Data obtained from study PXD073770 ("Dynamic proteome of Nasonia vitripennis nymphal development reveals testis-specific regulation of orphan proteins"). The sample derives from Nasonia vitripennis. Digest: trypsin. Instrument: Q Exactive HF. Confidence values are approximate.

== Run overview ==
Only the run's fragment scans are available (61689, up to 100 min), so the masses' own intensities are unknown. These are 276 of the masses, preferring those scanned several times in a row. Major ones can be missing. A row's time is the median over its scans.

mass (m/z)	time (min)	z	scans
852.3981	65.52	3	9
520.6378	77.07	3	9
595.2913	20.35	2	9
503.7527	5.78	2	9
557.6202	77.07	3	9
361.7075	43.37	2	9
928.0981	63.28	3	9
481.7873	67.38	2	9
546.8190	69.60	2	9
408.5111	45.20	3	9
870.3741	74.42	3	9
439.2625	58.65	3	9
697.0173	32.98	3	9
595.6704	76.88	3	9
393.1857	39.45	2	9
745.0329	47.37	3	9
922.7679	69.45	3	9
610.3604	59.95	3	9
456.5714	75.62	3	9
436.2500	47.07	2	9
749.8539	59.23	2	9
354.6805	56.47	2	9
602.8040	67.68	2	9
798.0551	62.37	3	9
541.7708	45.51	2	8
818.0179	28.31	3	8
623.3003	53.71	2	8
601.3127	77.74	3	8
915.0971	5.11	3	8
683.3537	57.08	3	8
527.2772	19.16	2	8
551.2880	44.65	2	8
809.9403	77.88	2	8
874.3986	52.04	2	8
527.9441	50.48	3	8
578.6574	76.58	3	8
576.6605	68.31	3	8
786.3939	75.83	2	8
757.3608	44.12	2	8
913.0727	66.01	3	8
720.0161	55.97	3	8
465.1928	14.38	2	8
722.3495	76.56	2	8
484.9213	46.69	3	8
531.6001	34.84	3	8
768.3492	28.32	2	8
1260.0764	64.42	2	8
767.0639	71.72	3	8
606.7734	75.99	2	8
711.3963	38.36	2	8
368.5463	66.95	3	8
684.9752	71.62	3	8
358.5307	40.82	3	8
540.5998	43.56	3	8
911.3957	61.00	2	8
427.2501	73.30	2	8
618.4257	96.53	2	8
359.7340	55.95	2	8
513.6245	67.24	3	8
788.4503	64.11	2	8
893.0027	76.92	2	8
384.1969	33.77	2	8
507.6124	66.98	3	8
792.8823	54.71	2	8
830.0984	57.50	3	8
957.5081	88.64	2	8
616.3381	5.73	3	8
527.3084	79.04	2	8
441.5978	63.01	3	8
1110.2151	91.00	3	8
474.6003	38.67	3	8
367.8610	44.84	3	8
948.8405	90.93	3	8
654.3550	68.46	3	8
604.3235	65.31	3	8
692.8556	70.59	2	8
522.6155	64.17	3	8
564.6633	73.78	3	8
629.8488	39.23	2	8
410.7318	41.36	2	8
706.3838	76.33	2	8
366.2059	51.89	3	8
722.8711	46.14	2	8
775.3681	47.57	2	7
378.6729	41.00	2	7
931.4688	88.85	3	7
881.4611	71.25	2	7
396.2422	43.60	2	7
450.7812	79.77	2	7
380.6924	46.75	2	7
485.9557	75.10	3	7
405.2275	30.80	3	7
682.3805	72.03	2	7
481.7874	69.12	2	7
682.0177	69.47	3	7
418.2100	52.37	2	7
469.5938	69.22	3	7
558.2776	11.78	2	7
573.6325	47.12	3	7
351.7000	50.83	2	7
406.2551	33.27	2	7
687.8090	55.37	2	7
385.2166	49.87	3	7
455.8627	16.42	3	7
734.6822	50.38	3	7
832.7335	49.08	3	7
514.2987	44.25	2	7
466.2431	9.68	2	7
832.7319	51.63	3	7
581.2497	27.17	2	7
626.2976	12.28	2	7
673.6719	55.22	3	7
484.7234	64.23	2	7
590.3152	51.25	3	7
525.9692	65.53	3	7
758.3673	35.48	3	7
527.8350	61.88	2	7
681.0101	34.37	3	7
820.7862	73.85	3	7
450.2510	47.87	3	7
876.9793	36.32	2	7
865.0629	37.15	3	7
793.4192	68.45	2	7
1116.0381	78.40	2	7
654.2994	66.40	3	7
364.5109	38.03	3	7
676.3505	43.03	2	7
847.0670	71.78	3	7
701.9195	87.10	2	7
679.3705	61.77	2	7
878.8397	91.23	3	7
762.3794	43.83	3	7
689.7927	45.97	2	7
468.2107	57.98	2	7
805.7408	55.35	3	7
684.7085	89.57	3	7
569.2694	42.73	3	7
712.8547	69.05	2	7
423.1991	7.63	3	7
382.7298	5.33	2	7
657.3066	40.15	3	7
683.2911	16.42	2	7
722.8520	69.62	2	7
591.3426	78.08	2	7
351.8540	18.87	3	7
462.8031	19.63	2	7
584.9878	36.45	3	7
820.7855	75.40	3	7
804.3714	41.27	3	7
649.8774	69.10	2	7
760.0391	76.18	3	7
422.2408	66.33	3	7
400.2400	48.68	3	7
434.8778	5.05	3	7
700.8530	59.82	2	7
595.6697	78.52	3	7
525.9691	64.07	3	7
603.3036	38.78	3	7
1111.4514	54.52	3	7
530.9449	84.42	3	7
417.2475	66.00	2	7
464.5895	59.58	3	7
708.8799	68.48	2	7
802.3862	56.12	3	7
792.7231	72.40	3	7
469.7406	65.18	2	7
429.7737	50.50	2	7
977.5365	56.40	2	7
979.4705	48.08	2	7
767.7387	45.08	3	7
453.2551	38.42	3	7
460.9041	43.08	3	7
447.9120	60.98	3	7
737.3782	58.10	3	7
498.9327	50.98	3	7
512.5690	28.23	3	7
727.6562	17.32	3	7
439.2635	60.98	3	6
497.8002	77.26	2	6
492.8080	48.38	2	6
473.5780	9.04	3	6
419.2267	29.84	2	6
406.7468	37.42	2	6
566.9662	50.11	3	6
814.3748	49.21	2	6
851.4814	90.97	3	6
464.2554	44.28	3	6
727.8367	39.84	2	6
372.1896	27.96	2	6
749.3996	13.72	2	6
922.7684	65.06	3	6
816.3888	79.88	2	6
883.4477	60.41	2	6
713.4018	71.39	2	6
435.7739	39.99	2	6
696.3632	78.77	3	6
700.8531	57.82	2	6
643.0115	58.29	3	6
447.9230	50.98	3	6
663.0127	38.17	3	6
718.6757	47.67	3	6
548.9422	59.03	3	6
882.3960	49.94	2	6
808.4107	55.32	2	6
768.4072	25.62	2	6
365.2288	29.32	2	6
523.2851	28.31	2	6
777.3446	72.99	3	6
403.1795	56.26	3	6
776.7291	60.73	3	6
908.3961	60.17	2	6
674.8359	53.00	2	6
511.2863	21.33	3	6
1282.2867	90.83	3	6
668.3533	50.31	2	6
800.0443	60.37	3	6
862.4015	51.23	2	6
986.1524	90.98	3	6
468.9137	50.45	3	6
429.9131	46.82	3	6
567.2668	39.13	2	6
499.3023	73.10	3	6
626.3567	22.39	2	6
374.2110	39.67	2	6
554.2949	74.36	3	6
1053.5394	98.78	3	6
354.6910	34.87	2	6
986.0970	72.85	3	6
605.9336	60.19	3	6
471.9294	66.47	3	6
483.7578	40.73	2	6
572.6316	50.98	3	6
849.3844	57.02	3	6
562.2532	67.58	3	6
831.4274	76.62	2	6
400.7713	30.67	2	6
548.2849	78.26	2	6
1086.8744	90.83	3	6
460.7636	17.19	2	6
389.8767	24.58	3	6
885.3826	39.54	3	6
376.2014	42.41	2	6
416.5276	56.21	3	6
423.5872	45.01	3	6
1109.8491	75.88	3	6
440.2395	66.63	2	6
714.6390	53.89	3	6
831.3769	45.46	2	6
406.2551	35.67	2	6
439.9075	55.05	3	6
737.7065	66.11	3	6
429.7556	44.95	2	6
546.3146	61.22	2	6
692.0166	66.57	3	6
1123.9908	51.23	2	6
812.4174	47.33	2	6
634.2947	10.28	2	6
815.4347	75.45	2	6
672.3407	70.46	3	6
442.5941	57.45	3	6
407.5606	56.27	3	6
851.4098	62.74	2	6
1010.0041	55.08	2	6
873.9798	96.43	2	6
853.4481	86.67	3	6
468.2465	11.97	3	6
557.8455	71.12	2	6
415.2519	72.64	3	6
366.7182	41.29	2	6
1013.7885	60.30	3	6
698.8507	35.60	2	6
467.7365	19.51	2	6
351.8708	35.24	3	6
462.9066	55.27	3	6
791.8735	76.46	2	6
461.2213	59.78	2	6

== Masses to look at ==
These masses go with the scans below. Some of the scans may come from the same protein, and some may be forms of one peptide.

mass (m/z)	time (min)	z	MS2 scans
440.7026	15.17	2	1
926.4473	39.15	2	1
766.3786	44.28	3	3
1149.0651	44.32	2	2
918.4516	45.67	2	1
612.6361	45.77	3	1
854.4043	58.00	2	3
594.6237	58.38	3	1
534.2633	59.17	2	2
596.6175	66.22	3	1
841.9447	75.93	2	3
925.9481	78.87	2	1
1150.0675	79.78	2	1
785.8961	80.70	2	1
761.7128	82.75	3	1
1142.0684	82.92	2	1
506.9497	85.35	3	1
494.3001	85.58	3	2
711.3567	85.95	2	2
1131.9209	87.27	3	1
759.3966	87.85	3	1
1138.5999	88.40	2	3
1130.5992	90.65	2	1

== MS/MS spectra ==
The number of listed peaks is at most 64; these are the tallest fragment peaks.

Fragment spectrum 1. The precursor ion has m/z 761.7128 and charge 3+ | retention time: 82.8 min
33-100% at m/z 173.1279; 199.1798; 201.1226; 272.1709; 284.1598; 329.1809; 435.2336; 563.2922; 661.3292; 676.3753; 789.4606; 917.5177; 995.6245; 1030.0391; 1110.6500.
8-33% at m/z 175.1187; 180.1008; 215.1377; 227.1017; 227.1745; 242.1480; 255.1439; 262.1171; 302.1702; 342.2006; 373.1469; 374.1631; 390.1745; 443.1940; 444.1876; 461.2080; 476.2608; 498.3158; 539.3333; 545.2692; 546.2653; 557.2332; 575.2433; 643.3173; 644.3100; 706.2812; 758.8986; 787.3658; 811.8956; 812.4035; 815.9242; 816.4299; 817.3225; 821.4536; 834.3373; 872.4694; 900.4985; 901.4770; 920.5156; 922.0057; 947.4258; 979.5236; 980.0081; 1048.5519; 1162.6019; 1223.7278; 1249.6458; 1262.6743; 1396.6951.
Peak assignments:
mz,ion
676.3753,y5
789.4606,y6
917.5177,y7
563.2922,y4
173.1279,a2
435.2336,y3
272.1709,y2
199.1798,int LI-28
329.1809,b3
201.1226,b2
661.3292,b6
175.1187,y1
227.1745,int LI
227.1017,int PE
1048.5519,y8
1162.6019,y9
706.2812,int PEFSNM
242.1480,int IQ
643.3173,b6-18
900.4985,y7-17
575.2433,int PEFSN
812.4035,y13^2 M+1
255.1439,y2-17
1396.6951,y11
546.2653,y4-17
390.1745,int QFN
811.8956,y13^2
262.1171,int FN
Candidates:
#1 SIQFNAPEFSNMQLIQYPR - very high, 99%

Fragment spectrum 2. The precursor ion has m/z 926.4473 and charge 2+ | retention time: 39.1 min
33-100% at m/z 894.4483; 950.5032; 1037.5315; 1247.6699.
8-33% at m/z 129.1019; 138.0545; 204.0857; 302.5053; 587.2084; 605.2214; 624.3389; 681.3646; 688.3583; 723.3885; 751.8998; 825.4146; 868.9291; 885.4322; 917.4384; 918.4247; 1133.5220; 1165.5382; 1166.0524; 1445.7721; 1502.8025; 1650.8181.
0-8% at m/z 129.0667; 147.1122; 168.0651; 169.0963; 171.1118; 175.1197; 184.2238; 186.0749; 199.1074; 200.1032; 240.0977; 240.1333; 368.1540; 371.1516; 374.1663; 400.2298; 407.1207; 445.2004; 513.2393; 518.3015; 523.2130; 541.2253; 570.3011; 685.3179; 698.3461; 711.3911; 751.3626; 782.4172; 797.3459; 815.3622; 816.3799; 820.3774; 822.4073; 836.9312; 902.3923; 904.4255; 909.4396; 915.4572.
Peak assignments:
mz,ion
1247.6699,y11
950.5032,y8
894.4483,prec-64^2
1037.5315,y9
751.8998,y14^2
624.3389,y11^2
868.9291,y16^2
917.4384,prec-18^2
129.1019,y1-18
587.2084,b6-18
681.3646,y5
723.3885,y13^2
825.4146,y15^2
1445.7721,y13
605.2214,b6
1502.8025,y14
407.1207,b4
902.3923,b9
169.0963,int PA
836.9312,y16-64^2
797.3459,b8-18
751.3626,b8-64
541.2253,b6-64
815.3622,b8
147.1122,y1
782.4172,y6
199.1074,int PT
518.3015,y4
400.2298,y3-17
171.1118,int PT-28
Candidates:
#1 DSM(ox)GPTPLSPATYTNRK - very high, 99%

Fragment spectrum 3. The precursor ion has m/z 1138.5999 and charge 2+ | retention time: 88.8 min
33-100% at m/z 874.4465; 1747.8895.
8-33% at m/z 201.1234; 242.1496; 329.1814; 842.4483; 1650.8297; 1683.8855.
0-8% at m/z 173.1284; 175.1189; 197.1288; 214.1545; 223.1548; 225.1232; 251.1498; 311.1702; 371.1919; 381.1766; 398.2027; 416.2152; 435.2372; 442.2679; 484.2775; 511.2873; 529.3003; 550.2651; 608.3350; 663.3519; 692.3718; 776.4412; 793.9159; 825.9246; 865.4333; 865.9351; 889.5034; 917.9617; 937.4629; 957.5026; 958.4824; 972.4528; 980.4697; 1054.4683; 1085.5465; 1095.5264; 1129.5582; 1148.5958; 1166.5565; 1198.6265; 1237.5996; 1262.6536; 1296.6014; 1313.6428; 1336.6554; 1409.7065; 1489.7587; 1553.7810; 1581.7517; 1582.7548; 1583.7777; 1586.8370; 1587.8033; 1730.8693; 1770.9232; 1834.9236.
Peak assignments:
mz,ion
874.4465,y15^2
1747.8895,y15
842.4483,y15-64^2
1683.8855,y15-64
329.1814,b3
1650.8297,y14
242.1496,int LQ
201.1234,b2
529.3003,b5
1834.9236,y16
442.2679,b4
1586.8370,y14-64
311.1702,b3-18
435.2372,y3
1770.9232,y16-64
173.1284,a2
663.3519,y5
825.9246,y14^2
175.1189,y1
1409.7065,y11
776.4412,y6
214.1545,int LQ-28
865.9351,y15-17^2
1553.7810,y13
917.9617,y16^2
550.2651,y4
511.2873,b5-18
793.9159,y14-64^2
865.4333,y15-18^2
889.5034,y7
608.3350,b6-18
1262.6536,y10
1730.8693,y15-17
Candidates:
#1 SLQLSPPGSFNMQIILDM(ox)LR - high, 90%

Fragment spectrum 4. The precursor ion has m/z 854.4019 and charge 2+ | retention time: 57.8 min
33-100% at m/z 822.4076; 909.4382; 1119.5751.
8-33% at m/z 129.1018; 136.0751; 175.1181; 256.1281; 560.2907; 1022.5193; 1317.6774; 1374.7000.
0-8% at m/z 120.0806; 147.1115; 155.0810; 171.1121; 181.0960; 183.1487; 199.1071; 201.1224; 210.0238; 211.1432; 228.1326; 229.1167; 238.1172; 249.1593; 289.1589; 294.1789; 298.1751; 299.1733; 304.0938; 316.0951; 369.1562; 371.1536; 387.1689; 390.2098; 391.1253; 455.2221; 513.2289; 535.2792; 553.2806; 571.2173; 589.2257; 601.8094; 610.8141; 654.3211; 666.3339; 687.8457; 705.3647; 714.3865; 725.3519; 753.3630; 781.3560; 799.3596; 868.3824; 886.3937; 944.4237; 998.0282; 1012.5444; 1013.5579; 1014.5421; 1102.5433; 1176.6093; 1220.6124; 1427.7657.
Peak assignments:
mz,ion
1119.5751,y10
822.4076,y7
909.4382,y8
560.2907,y10^2
1317.6774,y12
136.0751,immonium Y
256.1281,int GPT
1022.5193,y9
1374.7000,y13
175.1181,y1
298.1751,int PLS
171.1121,int PT-28
589.2257,b6
316.0951,b3-18
391.1253,b4
1220.6124,y11
199.1071,int PT
183.1487,int PL-28
654.3211,y5
571.2173,b6-18
601.8094,y11-18^2
390.2098,y3
238.1172,int GPT-18
211.1432,int PL
201.1224,int LS
155.0810,int GP
753.3630,y14^2
1102.5433,y10-17
687.8457,y13^2
725.3519,y6
455.2221,y8^2
868.3824,b9-18
781.3560,b8-18
799.3596,b8
886.3937,b9
181.0960,int PT-18
289.1589,y2
610.8141,y11^2
387.1689,int MGPT
Candidates:
#1 DSMGPTPLSPATYTNR - very high, 99%

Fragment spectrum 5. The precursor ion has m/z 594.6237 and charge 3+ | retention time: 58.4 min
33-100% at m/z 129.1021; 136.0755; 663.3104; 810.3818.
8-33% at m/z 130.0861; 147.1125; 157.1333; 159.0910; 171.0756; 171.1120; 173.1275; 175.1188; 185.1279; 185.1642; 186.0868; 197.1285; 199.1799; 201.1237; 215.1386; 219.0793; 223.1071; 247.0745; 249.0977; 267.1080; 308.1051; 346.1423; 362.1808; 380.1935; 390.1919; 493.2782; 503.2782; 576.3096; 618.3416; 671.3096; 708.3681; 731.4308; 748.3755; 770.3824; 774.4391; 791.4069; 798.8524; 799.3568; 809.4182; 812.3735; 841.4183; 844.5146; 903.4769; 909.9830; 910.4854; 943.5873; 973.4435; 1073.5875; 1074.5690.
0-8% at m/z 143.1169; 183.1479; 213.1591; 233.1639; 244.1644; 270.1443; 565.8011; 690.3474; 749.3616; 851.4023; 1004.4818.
Peak assignments:
mz,ion
136.0755,immonium Y
810.3818,y6
129.1021,y1-18
663.3104,y5
380.1935,b3
147.1125,y1
791.4069,b7-18
809.4182,b7
390.1919,y3
503.2782,y4
267.1080,b2
130.0861,y1-17
973.4435,y7
249.0977,b2-18
493.2782,b4
215.1386,int IT
708.3681,b6
362.1808,b3-18
197.1285,int IT-18
576.3096,b5-18
308.1051,int FC(cam)
749.3616,y12-18^2
690.3474,b6-18
Candidates:
#1 EHLITNTYFC(cam)LNEK - very high, 99%

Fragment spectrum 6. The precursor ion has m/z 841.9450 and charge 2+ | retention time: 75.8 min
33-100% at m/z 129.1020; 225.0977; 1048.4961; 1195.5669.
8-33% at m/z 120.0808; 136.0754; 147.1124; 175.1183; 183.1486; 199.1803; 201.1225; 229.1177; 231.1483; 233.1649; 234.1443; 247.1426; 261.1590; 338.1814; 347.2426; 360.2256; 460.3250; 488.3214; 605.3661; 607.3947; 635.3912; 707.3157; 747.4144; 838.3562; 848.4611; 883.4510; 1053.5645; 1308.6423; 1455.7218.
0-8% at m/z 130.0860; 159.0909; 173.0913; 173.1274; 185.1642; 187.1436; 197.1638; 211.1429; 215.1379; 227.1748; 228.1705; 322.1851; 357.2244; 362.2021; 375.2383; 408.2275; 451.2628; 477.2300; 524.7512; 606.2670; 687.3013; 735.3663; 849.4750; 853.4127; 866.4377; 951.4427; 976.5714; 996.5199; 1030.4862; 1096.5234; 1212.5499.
Peak assignments:
mz,ion
1048.4961,y9
129.1020,y1-18
1195.5669,y10
120.0808,immonium F
635.3912,b5
1455.7218,y12
607.3947,a5
147.1124,y1
234.1443,y2
261.1590,int FL
488.3214,b4
1308.6423,y11
233.1649,int FL-28
838.3562,y7
460.3250,a4
707.3157,y6
247.1426,int VF
347.2426,a3
360.2256,int VFL
408.2275,int FLF
976.5714,b8
375.2383,b3
130.0860,y1-17
228.1705,b2
606.2670,y5
524.7512,y9^2
477.2300,y4
362.2021,y3
951.4427,y8
357.2244,b3-18
687.3013,int PLMTED
1030.4862,y9-18
211.1429,b2-17
Candidates:
#1 KVFLFPLMTEDQSK - very high, 99%

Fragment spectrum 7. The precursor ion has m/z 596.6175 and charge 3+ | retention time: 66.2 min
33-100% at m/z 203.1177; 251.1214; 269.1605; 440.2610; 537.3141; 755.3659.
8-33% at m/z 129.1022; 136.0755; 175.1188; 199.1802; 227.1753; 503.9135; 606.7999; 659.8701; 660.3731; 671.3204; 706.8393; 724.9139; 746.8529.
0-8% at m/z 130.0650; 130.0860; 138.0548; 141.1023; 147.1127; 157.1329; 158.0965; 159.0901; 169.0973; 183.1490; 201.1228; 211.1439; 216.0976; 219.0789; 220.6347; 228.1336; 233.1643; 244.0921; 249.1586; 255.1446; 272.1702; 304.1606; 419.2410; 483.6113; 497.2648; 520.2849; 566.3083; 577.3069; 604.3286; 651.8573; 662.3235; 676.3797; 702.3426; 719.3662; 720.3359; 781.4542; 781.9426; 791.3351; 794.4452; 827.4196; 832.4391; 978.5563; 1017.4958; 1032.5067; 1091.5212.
Peak assignments:
mz,ion
755.3659,y12^2
251.1214,a2
706.8393,y11^2
503.9135,y12^3
671.3204,y10^2
175.1188,y1
606.7999,y9^2
746.8529,y12-17^2
827.4196,y6
419.2410,y3
566.3083,y4
Candidates:
#1 FMPAENRDNFFIMR - very high, 99%

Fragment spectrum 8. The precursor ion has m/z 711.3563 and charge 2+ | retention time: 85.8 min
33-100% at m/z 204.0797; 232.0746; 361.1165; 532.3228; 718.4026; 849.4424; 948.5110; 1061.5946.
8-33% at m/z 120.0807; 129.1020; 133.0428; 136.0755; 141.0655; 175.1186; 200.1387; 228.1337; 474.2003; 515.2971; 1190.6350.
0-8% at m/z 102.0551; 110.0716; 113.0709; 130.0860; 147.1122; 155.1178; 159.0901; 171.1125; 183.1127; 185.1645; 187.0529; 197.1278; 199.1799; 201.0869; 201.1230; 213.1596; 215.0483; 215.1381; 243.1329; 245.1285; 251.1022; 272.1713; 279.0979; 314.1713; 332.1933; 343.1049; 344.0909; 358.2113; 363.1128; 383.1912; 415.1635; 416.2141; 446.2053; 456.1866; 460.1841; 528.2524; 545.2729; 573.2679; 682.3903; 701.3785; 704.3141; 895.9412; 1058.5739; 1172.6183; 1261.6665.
Peak assignments:
mz,ion
361.1165,b3
849.4424,y6
948.5110,y7
232.0746,b2
532.3228,y4
718.4026,y5
204.0797,a2
1061.5946,y8
1190.6350,y9
474.2003,b4
120.0807,immonium F
175.1186,y1
133.0428,a1
515.2971,y4-17
243.1329,int EL
573.2679,b5
446.2053,a4
314.1713,int AEL
343.1049,b3-18
159.0901,immonium W
102.0551,immonium E
215.1381,int EL-28
456.1866,b4-18
545.2729,a5
701.3785,y5-17
1172.6183,y9-18
213.1596,int LV
245.1285,int PF
1261.6665,y10
201.0869,int AE
185.1645,int LV-28
704.3141,b6
358.2113,int PFI
Candidates:
#1 C(cam)AELVMWPFIR - very high, 99%

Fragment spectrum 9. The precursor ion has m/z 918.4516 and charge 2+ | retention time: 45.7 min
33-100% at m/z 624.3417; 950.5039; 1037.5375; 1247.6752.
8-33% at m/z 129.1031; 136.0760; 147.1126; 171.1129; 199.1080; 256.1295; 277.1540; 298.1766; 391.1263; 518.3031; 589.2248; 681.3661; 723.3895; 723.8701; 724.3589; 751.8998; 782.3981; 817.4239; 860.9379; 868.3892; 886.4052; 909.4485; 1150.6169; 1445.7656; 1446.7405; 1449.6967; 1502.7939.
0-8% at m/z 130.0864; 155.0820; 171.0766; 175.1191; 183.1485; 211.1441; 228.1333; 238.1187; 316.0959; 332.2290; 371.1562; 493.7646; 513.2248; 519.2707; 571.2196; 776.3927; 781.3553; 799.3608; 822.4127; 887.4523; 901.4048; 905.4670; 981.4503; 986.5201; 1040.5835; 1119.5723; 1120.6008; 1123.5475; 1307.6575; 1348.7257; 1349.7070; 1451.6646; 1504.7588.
Against scan 2, the neutral mass is about 15.99 Da lighter. The peaks in common include scan 2's y8, y9, y11, y11^2, y13, y13^2, y14 and y14^2. Moved by the same mass, divided by the ion's charge: that scan's b4 to 391.1263, b6 to 589.2248, b8 to 799.3608, b9 to 886.4052, y15^2 to 817.4239.
Peak assignments:
mz,ion
1247.6752,y11
950.5039,y8
1037.5375,y9
624.3417,y11^2
751.8998,y14^2
909.4485,prec-18^2
1445.7656,y13
723.3895,y13^2
136.0760,immonium Y
129.1031,y1-18
589.2248,b6
860.9379,y16^2
171.1129,int PT-28
817.4239,y15^2
1502.7939,y14
391.1263,b4
1150.6169,y10
886.4052,b9
681.3661,y5
256.1295,int GPT
147.1126,y1
868.3892,b9-18
518.3031,y4
199.1080,int PT
298.1766,int PLS
571.2196,b6-18
316.0959,b3-18
155.0820,int GP
519.2707,y9^2
799.3608,b8
130.0864,y1-17
211.1441,int PL
1348.7257,y12
183.1485,int PL-28
238.1187,int GPT-18
781.3553,b8-18
Candidates:
#1 DSMGPTPLSPATYTNRK - very high, 99%

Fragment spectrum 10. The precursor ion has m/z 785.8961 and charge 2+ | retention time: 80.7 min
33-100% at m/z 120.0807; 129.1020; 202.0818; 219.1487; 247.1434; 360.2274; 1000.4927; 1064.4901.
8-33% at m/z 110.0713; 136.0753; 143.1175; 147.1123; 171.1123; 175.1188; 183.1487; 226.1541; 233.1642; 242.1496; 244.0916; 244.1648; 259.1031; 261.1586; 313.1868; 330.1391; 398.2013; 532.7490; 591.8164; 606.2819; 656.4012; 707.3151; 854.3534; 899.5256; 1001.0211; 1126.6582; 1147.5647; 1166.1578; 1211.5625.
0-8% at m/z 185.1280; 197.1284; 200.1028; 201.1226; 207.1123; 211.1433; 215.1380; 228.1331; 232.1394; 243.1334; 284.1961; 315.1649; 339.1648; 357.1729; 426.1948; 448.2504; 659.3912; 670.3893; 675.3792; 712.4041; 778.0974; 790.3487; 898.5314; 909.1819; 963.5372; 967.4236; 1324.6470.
Peak assignments:
mz,ion
247.1434,b2
1064.4901,y9
120.0807,immonium F
129.1020,y1-18
360.2274,b3
1000.4927,y9-64
219.1487,a2
532.7490,y9^2
233.1642,int FL-28
1211.5625,y10
261.1586,int FL
147.1123,y1
244.0916,int DQ
1147.5647,y10-64
183.1487,int PL-28
854.3534,y7
707.3151,y6
1324.6470,y11
211.1433,int PL
Candidates:
#1 VFLFPLM(ox)TEDQSK - very high, 99%

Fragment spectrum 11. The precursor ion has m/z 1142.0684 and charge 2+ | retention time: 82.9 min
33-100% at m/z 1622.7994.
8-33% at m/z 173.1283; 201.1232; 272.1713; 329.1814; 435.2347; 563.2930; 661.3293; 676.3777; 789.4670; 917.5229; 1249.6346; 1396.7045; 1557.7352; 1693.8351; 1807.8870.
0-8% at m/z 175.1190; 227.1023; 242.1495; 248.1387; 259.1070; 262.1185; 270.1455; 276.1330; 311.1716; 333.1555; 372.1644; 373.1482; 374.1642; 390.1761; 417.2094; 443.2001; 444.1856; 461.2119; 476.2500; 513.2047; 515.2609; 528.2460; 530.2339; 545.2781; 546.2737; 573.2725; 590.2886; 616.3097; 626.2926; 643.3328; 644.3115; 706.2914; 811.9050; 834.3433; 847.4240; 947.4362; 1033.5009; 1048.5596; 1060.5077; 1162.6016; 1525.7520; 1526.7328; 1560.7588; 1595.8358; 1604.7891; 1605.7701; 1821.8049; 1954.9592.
Same neutral mass as scan 1, at another charge and at about the same time. Shared peaks include scan 1's y4, y5, y6, y7, y8, y9, y11 and y13^2.
Peak assignments:
mz,ion
1622.7994,y13
563.2930,y4
272.1713,y2
329.1814,b3
661.3293,b6
1693.8351,y14
1249.6346,y10
676.3777,y5
435.2347,y3
1807.8870,y15
173.1283,a2
1396.7045,y11
201.1232,b2
917.5229,y7
789.4670,y6
1162.6016,y9
390.1761,int QFN
1048.5596,y8
1954.9592,y16
461.2119,int QFNA
175.1190,y1
276.1330,int QF
811.9050,y13^2
476.2500,b4
333.1555,int FNA
1605.7701,y13-17
262.1185,int FN
1525.7520,y12
227.1023,int PE
242.1495,int IQ
1033.5009,y17-17^2
311.1716,b3-18
590.2886,b5
616.3097,y10-18^2
248.1387,int QF-28
1604.7891,y13-18
847.4240,y14^2
Candidates:
#1 SIQFNAPEFSNMQLIQYPR - very high, 99%

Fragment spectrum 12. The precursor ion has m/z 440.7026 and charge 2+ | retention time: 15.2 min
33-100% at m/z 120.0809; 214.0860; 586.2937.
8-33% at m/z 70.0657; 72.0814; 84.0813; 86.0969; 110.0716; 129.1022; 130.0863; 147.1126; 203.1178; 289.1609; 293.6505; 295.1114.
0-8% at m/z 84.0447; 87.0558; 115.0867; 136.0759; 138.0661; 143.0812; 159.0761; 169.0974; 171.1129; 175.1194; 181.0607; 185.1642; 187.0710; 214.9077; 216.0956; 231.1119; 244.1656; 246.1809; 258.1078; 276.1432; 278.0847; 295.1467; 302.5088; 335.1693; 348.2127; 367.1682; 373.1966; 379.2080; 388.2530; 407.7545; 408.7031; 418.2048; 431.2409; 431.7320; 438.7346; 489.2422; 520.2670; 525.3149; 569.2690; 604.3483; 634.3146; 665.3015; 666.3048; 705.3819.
Peak assignments:
mz,ion
586.2937,y5
120.0809,immonium F
295.1114,b2
293.6505,y5^2
289.1609,y2
70.0657,immonium P
175.1194,y1
408.7031,prec-64^2
231.1119,b2-64
489.2422,y4
569.2690,y5-17
87.0558,immonium N
335.1693,y6-64^2
418.2048,y3
367.1682,y6^2
84.0447,immonium E-18
Candidates:
#1 FM(ox)PAENR - very high, 99%

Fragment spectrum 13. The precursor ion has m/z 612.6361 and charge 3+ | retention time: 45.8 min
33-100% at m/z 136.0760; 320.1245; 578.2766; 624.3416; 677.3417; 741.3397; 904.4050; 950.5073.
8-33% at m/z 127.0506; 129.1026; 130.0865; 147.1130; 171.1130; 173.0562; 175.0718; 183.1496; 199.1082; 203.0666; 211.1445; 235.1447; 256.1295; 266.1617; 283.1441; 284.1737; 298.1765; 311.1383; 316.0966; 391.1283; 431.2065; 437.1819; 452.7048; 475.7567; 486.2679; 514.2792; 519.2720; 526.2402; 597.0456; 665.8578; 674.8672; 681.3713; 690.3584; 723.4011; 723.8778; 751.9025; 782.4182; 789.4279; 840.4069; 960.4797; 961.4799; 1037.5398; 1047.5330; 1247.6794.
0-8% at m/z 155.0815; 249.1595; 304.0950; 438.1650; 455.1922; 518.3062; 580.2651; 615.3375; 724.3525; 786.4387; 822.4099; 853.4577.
Same neutral mass as scan 9, at another charge and at about the same time. Recurring here: scan 9's y4, y5, y8, y9, y9^2, y11, y11^2 and y14^2.
Peak assignments:
mz,ion
624.3416,y11^2
950.5073,y8
136.0760,immonium Y
751.9025,y14^2
1037.5398,y9
129.1026,y1-18
1247.6794,y11
519.2720,y9^2
298.1765,int PLS
316.0966,b3-18
203.0666,b2
147.1130,y1
175.0718,a2
475.7567,y8^2
782.4182,y6
183.1496,int PL-28
211.1445,int PL
171.1130,int PT-28
199.1082,int PT
681.3713,y5
256.1295,int GPT
674.8672,y12^2
130.0865,y1-17
665.8578,y12-18^2
391.1283,b4
615.3375,y11-18^2
853.4577,y7
518.3062,y4
155.0815,int GP
Candidates:
#1 DSMGPTPLSPATYTNRK - very high, 99%
Likely co-fragmented peptide: GDFYYFM(ox)HK, 2+, precursor 612.26. Ions: b2 173.0562, y2 284.1737, b3 320.1245, y3 431.2065, y4 578.2766, y5 741.3397, y6 904.4050

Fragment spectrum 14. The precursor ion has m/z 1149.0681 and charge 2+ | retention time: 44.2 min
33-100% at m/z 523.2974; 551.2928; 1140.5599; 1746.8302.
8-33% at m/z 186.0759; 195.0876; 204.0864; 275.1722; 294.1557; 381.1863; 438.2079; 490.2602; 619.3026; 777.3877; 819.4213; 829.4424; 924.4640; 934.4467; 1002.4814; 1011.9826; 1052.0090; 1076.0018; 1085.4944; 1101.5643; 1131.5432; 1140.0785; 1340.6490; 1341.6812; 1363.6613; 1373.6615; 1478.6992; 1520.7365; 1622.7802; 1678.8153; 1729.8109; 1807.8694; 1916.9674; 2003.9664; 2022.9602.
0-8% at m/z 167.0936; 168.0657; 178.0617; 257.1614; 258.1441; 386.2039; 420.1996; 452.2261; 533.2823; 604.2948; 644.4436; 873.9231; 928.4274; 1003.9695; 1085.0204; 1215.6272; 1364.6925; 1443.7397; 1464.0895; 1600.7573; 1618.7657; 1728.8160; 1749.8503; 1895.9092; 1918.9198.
Peak assignments:
mz,ion
551.2928,b6
1746.8302,y15
1140.5599,prec-17^2
523.2974,a6
195.0876,b2
490.2602,y4
294.1557,b3
1807.8694,b17
819.4213,y7
1478.6992,b14
1002.4814,y18^2
1373.6615,y12
1076.0018,b20^2
438.2079,b5
1520.7365,y13
924.4640,b9
2003.9664,y18
619.3026,y5
1052.0090,y19^2
1729.8109,y15-17
381.1863,b4
777.3877,b8
934.4467,y8
275.1722,y2
1678.8153,b16
1363.6613,b13
1011.9826,b19^2
2022.9602,b19
1728.8160,y15-18
873.9231,y15^2
533.2823,b6-18
257.1614,y2-18
420.1996,b5-18
258.1441,y2-17
167.0936,a2
386.2039,y3-17
Candidates:
#1 GHVSGLPEFPARDDSIESQQK - high, 90%

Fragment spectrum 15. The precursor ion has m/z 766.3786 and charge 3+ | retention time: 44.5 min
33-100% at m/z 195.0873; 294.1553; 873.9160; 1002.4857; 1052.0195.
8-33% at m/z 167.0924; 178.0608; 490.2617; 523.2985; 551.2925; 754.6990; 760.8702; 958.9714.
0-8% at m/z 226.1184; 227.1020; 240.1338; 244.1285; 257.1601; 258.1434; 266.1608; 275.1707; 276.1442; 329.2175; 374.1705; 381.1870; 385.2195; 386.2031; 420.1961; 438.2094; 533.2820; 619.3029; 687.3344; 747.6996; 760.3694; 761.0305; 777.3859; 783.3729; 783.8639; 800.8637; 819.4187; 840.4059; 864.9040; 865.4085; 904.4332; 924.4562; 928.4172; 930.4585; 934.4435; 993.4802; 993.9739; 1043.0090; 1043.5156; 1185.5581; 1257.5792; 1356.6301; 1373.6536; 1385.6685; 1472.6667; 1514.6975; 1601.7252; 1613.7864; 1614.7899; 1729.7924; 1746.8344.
Same neutral mass as scan 14, in a different charge state and at about the same time. The peaks in common include scan 14's y5, y7, y8, y12, y15, y15^2, y18^2 and y19^2.
Peak assignments:
mz,ion
195.0873,b2
1002.4857,y18^2
873.9160,y15^2
294.1553,b3
1052.0195,y19^2
551.2925,b6
167.0924,a2
958.9714,y17^2
760.8702,y13^2
490.2617,y4
523.2985,a6
381.1870,b4
258.1434,y2-17
993.9739,y18-17^2
819.4187,y7
275.1707,y2
1043.5156,y19-17^2
438.2094,b5
1373.6536,y12
865.4085,y15-17^2
619.3029,y5
257.1601,y2-18
930.4585,y16^2
276.1442,b3-18
1746.8344,y15
227.1020,int PE
993.4802,y18-18^2
266.1608,a3
1729.7924,y15-17
904.4332,b17^2
244.1285,int VSG
1356.6301,y12-17
374.1705,int PEF
924.4562,b9
777.3859,b8
533.2820,b6-18
420.1961,b5-18
687.3344,y12^2
783.3729,b15^2
385.2195,y3-18
760.3694,prec-18^3
226.1184,int VSG-18
386.2031,y3-17
1043.0090,y19-18^2
864.9040,y15-18^2
934.4435,y8
Candidates:
#1 GHVSGLPEFPARDDSIESQQK - very high, 99%

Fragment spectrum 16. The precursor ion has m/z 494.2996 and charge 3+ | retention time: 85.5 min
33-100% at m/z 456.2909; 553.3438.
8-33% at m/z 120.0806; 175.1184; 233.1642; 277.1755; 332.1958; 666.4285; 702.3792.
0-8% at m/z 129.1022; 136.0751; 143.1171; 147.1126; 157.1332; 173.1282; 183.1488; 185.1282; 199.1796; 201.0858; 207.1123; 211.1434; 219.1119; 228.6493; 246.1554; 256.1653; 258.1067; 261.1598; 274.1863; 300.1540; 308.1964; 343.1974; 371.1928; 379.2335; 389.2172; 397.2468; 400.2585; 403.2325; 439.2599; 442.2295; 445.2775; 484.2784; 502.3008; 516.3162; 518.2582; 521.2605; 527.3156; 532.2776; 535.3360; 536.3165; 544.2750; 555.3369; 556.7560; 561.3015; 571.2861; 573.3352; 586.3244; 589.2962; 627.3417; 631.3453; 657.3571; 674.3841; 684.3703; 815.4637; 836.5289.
Peak assignments:
mz,ion
553.3438,y5
456.2909,y4
277.1755,y5^2
120.0806,immonium F
666.4285,y6
702.3792,b7
332.1958,b3
175.1184,y1
233.1642,a2
228.6493,y4^2
261.1598,b2
403.2325,int FALA
674.3841,a7
536.3165,y5-17
185.1282,int AL
258.1067,int AEG
439.2599,y4-17
183.1488,int LP-28
371.1928,int LAEG
836.5289,y8
211.1434,int LP
516.3162,b5
684.3703,b7-18
157.1332,int AL-28
815.4637,b8
627.3417,b6-18
445.2775,b4
379.2335,int PPIA
201.0858,int AE
246.1554,y2
219.1119,int FA
308.1964,int LPP
300.1540,int EGI
256.1653,int ALA
Candidates:
#1 IFALAEGILPPIAR - very high, 99%

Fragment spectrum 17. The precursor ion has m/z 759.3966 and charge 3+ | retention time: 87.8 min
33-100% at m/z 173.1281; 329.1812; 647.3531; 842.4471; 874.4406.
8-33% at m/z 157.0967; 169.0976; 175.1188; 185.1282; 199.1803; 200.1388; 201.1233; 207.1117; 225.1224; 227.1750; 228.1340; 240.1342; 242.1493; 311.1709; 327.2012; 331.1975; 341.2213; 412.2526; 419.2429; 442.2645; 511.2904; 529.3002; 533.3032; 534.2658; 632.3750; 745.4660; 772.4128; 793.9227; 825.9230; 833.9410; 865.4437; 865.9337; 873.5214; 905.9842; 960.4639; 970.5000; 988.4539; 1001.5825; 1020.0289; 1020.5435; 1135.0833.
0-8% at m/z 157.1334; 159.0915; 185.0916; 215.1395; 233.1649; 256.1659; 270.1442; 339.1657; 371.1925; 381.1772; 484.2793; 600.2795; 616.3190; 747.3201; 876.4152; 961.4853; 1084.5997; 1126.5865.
The same neutral mass as scan 3, at another charge. A modification may sit on another residue here, which would move the fragments between the two sites. Recurring here: that scan's b2, b3, b4, b5, y1, y14^2 and y15^2.
Peak assignments:
mz,ion
874.4406,y15^2
842.4471,y15-64^2
329.1812,b3
647.3531,y5
173.1281,a2
873.5214,y7
201.1233,b2
419.2429,y3
242.1493,int LQ
175.1188,y1
1001.5825,y8
534.2658,y4
529.3002,b5
865.9337,y15-17^2
825.9230,y14^2
442.2645,b4
311.1709,b3-18
511.2904,b5-18
227.1750,int II
157.0967,int SP-28
865.4437,y15-18^2
199.1803,int II-28
793.9227,y14-64^2
600.2795,int PPGSFN
339.1657,int SPPG
185.0916,int SP
Candidates:
#1 SLQLSPPGSFNM(ox)QIILDMLR - very high, 98%

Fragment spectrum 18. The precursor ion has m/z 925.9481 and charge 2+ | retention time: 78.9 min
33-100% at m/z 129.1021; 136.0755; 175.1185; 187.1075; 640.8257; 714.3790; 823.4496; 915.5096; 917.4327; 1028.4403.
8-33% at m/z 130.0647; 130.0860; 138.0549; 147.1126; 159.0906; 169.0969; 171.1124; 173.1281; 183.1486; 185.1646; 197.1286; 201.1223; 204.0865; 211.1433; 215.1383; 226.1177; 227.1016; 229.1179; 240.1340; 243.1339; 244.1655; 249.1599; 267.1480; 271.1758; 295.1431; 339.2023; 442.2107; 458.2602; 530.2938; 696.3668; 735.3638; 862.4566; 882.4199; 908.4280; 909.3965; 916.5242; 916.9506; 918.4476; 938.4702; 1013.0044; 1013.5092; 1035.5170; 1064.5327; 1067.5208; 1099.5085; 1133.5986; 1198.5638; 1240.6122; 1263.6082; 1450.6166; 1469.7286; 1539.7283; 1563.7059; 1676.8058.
Peak assignments:
mz,ion
175.1185,y1
136.0755,immonium Y
823.4496,y7
640.8257,y11^2
917.4327,prec-17^2
1028.4403,b8
295.1431,b2
267.1480,a2
1067.5208,y9
916.9506,prec-18^2
938.4702,y8
1450.6166,b12
1539.7283,y13-17
1263.6082,y11-17
1563.7059,b13
442.2107,b3
1676.8058,b14
271.1758,y2-17
Candidates:
#1 FFFEGREDAMGYIIR - very high, 99%

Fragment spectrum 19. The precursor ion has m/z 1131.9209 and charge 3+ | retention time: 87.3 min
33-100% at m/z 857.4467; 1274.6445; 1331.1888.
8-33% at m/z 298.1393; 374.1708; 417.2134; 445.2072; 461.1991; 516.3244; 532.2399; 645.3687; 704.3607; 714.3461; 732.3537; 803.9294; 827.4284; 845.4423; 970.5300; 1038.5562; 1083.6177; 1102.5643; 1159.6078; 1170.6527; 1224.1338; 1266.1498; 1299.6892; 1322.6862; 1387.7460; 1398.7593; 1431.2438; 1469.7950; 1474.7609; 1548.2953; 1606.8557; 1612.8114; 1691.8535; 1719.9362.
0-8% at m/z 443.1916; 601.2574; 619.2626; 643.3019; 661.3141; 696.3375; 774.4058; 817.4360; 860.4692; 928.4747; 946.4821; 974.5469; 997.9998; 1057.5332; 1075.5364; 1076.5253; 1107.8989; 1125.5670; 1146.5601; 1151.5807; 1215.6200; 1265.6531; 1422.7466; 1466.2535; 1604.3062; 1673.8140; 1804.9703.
Peak assignments:
mz,ion
857.4467,y7
1274.6445,y22^2
1331.1888,y23^2
970.5300,y8
1474.7609,y26^2
1299.6892,y11
298.1393,b3
645.3687,y5
1469.7950,y13
1606.8557,y14
1398.7593,y12
1159.6078,y20^2
1170.6527,y10
1431.2438,y25^2
374.1708,int PEF
1224.1338,y21^2
732.3537,b7
845.4423,b8
417.2134,a4
714.3461,b7-18
1548.2953,y27^2
1387.7460,y24^2
445.2072,b4
803.9294,y14^2
1266.1498,y22-17^2
1322.6862,y23-17^2
532.2399,b5
461.1991,int PEFS
1612.8114,y28^2
704.3607,a7
1719.9362,y15
1083.6177,y9
1038.5562,y18^2
827.4284,b8-18
516.3244,y4
1215.6200,y21-17^2
601.2574,b6-18
1265.6531,y22-18^2
1075.5364,b10
1466.2535,y26-17^2
661.3141,int PEFSSL
1125.5670,prec-18^3
928.4747,b9-18
997.9998,b18^2
1422.7466,y25-17^2
1673.8140,b15
946.4821,b9
1146.5601,b21-18^2
860.4692,y15^2
619.2626,b6
1107.8989,y29^3
1057.5332,b10-18
1604.3062,y28-17^2
Candidates:
#1 APEFSSLLTENQENIIHAVESIIPDENRVK isolated at M+1 - very high, 99%

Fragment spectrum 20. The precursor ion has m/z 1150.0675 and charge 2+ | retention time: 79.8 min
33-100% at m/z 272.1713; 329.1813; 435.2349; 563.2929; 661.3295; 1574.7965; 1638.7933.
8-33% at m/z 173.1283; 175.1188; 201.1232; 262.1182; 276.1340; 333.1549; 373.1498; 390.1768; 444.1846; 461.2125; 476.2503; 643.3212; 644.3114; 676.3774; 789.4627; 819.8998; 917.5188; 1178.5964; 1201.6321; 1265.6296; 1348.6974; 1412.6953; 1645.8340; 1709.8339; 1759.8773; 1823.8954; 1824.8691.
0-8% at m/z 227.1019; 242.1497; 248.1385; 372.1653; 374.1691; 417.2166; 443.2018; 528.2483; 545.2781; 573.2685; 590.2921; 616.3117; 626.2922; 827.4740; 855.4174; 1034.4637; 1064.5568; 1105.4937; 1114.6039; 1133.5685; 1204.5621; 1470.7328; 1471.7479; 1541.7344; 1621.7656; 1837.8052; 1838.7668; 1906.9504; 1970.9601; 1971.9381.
Relative to scan 11, this peptide measures about 16.00 Da heavier. Shared peaks include that scan's b6, y1, y2, y3, y4, y5, y6 and y7. Moved by the same mass: scan 11's y8 to 1064.5568, y9 to 1178.5964, y10 to 1265.6296, y11 to 1412.6953, y12 to 1541.7344.
Peak assignments:
mz,ion
1638.7933,y13
1574.7965,y13-64
272.1713,y2
563.2929,y4
435.2349,y3
329.1813,b3
661.3295,b6
676.3774,y5
1265.6296,y10
173.1283,a2
819.8998,y13^2
643.3212,b6-18
1709.8339,y14
201.1232,b2
1412.6953,y11
390.1768,int QFN
1645.8340,y14-64
1201.6321,y10-64
789.4627,y6
461.2125,int QFNA
175.1188,y1
1348.6974,y11-64
1759.8773,y15-64
476.2503,b4
917.5188,y7
333.1549,int FNA
1178.5964,y9
276.1340,int QF
262.1182,int FN
573.2685,b5-17
1621.7656,y13-17
1114.6039,y9-64
590.2921,b5
227.1019,int PE
855.4174,y14^2
1064.5568,y8
1906.9504,y16-64
1541.7344,y12
242.1497,int IQ
374.1691,int PEF
248.1385,int QF-28
Candidates:
#1 SIQFNAPEFSNM(ox)QLIQYPR - very high, 99%

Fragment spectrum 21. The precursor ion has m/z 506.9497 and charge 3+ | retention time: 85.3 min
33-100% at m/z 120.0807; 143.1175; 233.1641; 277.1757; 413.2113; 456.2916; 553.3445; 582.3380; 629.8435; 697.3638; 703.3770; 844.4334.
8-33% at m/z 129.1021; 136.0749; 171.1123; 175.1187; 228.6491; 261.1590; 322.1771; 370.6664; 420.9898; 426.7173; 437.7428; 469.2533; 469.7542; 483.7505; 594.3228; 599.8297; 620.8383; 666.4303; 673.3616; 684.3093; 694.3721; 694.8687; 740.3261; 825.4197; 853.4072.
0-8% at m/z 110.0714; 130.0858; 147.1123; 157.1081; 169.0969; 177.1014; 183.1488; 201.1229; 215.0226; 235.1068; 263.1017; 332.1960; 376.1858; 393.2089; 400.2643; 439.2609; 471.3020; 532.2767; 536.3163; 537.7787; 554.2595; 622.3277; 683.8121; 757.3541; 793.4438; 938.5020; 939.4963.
Against scan 16, the neutral mass is about 37.95 Da heavier. Recurring here: scan 16's b2, b3, y1, y4, y4^2, y5, y5^2 and y6. Moved by the same mass: that scan's b7 to 740.3261, b8 to 853.4072.
Peak assignments:
mz,ion
553.3445,y5
703.3770,y13^2
120.0807,immonium F
629.8435,y12^2
456.2916,y4
143.1175,int GI-28
277.1757,y5^2
233.1641,a2
175.1187,y1
853.4072,b8
825.4197,a8
171.1123,int GI
740.3261,b7
469.2533,y13^3
694.8687,y13-17^2
694.3721,y13-18^2
620.8383,y12-18^2
261.1590,b2
666.4303,y6
228.6491,y4^2
594.3228,y11^2
537.7787,y10^2
332.1960,b3
536.3163,y5-17
439.2609,y4-17
157.1081,y1-18
Candidates:
#1 IFALAEGILPPIAR with a calcium ion in place of two protons (+37.947 Da); the site is not settled - high, 90%

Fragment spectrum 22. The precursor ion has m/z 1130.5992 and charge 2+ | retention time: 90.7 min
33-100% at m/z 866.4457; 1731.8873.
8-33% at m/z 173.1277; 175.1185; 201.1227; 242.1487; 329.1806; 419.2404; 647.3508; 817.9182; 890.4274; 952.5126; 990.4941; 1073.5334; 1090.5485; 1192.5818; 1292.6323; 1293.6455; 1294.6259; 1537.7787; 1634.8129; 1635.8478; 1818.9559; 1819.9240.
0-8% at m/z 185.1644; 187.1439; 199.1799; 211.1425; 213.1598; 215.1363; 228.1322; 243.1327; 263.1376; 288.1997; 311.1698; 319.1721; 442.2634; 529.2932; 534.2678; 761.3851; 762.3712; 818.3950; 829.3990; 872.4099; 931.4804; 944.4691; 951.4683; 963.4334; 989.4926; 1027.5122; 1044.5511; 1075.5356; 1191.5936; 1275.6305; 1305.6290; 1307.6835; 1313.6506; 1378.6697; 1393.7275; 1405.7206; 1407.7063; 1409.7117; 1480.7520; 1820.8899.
Relative to scan 17, this peptide measures about 15.98 Da lighter. Recurring here: scan 17's b2, b3, b4, b5, y1, y3, y4 and y5. Moved by the same mass, divided by the ion's charge: scan 17's y14^2 to 817.9182, y15^2 to 866.4457.
Peak assignments:
mz,ion
866.4457,y15^2
1731.8873,y15
329.1806,b3
175.1185,y1
201.1227,b2
647.3508,y5
242.1487,int LQ
419.2404,y3
817.9182,y14^2
173.1277,a2
1537.7787,y13
529.2932,b5
1393.7275,y11
311.1698,b3-18
1480.7520,y12
442.2634,b4
288.1997,y2
534.2678,y4
Candidates:
#1 SLQLSPPGSFNMQIILDMLR - very high, 99%

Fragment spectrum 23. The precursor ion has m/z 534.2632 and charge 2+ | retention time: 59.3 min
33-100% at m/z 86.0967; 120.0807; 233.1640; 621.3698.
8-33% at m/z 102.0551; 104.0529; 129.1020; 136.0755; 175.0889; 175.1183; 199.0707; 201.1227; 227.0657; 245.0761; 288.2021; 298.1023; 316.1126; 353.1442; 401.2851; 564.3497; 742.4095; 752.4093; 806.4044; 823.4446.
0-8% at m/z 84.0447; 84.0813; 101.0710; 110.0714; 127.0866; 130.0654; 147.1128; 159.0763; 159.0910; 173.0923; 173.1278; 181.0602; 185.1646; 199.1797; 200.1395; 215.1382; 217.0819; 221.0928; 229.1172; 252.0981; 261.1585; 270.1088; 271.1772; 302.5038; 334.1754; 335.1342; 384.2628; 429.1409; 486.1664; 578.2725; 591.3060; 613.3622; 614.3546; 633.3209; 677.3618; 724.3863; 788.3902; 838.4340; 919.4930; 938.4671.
Compared with scan 18, this peptide measures about 783.37 Da lighter. Shared peaks include scan 18's y1, y7 and y8. Shifted by that mass: that scan's b8 to 245.0761 (b2 here).
Peak assignments:
mz,ion
621.3698,y5
86.0967,immonium L/I
752.4093,y6
175.1183,y1
245.0761,b2
401.2851,y3
823.4446,y7
564.3497,y4
298.1023,b3-18
104.0529,immonium M
316.1126,b3
288.2021,y2
227.0657,b2-18
136.0755,immonium Y
102.0551,a1
217.0819,a2
486.1664,b5-18
84.0447,immonium E-18
429.1409,b4-18
271.1772,y2-17
938.4671,y8
334.1754,int GYI
384.2628,y3-17
221.0928,int GY
Candidates:
#1 EDAMGYIIR - very high, 99%

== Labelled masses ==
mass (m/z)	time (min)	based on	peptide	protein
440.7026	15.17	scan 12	FM(ox)PAENR	Uncharacterized protein (A0A7M7Q3P4)
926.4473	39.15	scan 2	DSM(ox)GPTPLSPATYTNRK	Uncharacterized protein (A0A7M7Q3P4)
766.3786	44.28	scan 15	GHVSGLPEFPARDDSIESQQK	Uncharacterized protein (A0A7M7Q3P4)
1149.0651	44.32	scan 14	GHVSGLPEFPARDDSIESQQK	Uncharacterized protein (A0A7M7Q3P4)
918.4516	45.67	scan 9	DSMGPTPLSPATYTNRK	Uncharacterized protein (A0A7M7Q3P4)
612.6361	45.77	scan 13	DSMGPTPLSPATYTNRK	Uncharacterized protein (A0A7M7Q3P4)
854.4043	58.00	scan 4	DSMGPTPLSPATYTNR	Uncharacterized protein (A0A7M7Q3P4)
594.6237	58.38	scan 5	EHLITNTYFC(cam)LNEK	Uncharacterized protein (A0A7M7Q3P4)
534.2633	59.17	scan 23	EDAMGYIIR	Uncharacterized protein (A0A7M7Q3P4)
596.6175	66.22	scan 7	FMPAENRDNFFIMR	Uncharacterized protein (A0A7M7Q3P4)
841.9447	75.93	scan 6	KVFLFPLMTEDQSK	Uncharacterized protein (A0A7M7Q3P4)
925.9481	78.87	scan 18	FFFEGREDAMGYIIR	Uncharacterized protein (A0A7M7Q3P4)
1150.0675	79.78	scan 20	SIQFNAPEFSNM(ox)QLIQYPR	Uncharacterized protein (A0A7M7Q3P4)
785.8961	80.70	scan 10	VFLFPLM(ox)TEDQSK	Uncharacterized protein (A0A7M7Q3P4)
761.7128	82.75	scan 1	SIQFNAPEFSNMQLIQYPR	Uncharacterized protein (A0A7M7Q3P4)
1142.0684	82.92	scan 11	SIQFNAPEFSNMQLIQYPR	Uncharacterized protein (A0A7M7Q3P4)
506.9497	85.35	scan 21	IFALAEGILPPIAR with a calcium ion in place of two protons (+37.947 Da) (unlocalised)	Uncharacterized protein (A0A7M7Q3P4)
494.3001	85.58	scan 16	IFALAEGILPPIAR	Uncharacterized protein (A0A7M7Q3P4)
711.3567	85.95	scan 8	C(cam)AELVMWPFIR	Uncharacterized protein (A0A7M7Q3P4)
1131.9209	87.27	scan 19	APEFSSLLTENQENIIHAVESIIPDENRVK isolated at M+1	Uncharacterized protein (A0A7M7Q3P4)
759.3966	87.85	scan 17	SLQLSPPGSFNM(ox)QIILDMLR	Uncharacterized protein (A0A7M7Q3P4)
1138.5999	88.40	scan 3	SLQLSPPGSFNMQIILDM(ox)LR	Uncharacterized protein (A0A7M7Q3P4)
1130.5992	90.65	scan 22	SLQLSPPGSFNMQIILDMLR	Uncharacterized protein (A0A7M7Q3P4)

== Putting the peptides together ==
- Scans 1, 2, 3, 4, 5, 6, 7, 8, 9, 10, 11, 12, 13, 14, 15, 16, 17, 18, 19, 20, 21, 22 and 23: 15 peptides of Uncharacterized protein (A0A7M7Q3P4). These scans cover residues 821-878, 884-915, 922-935 and 940-1023 of its 2013 residues.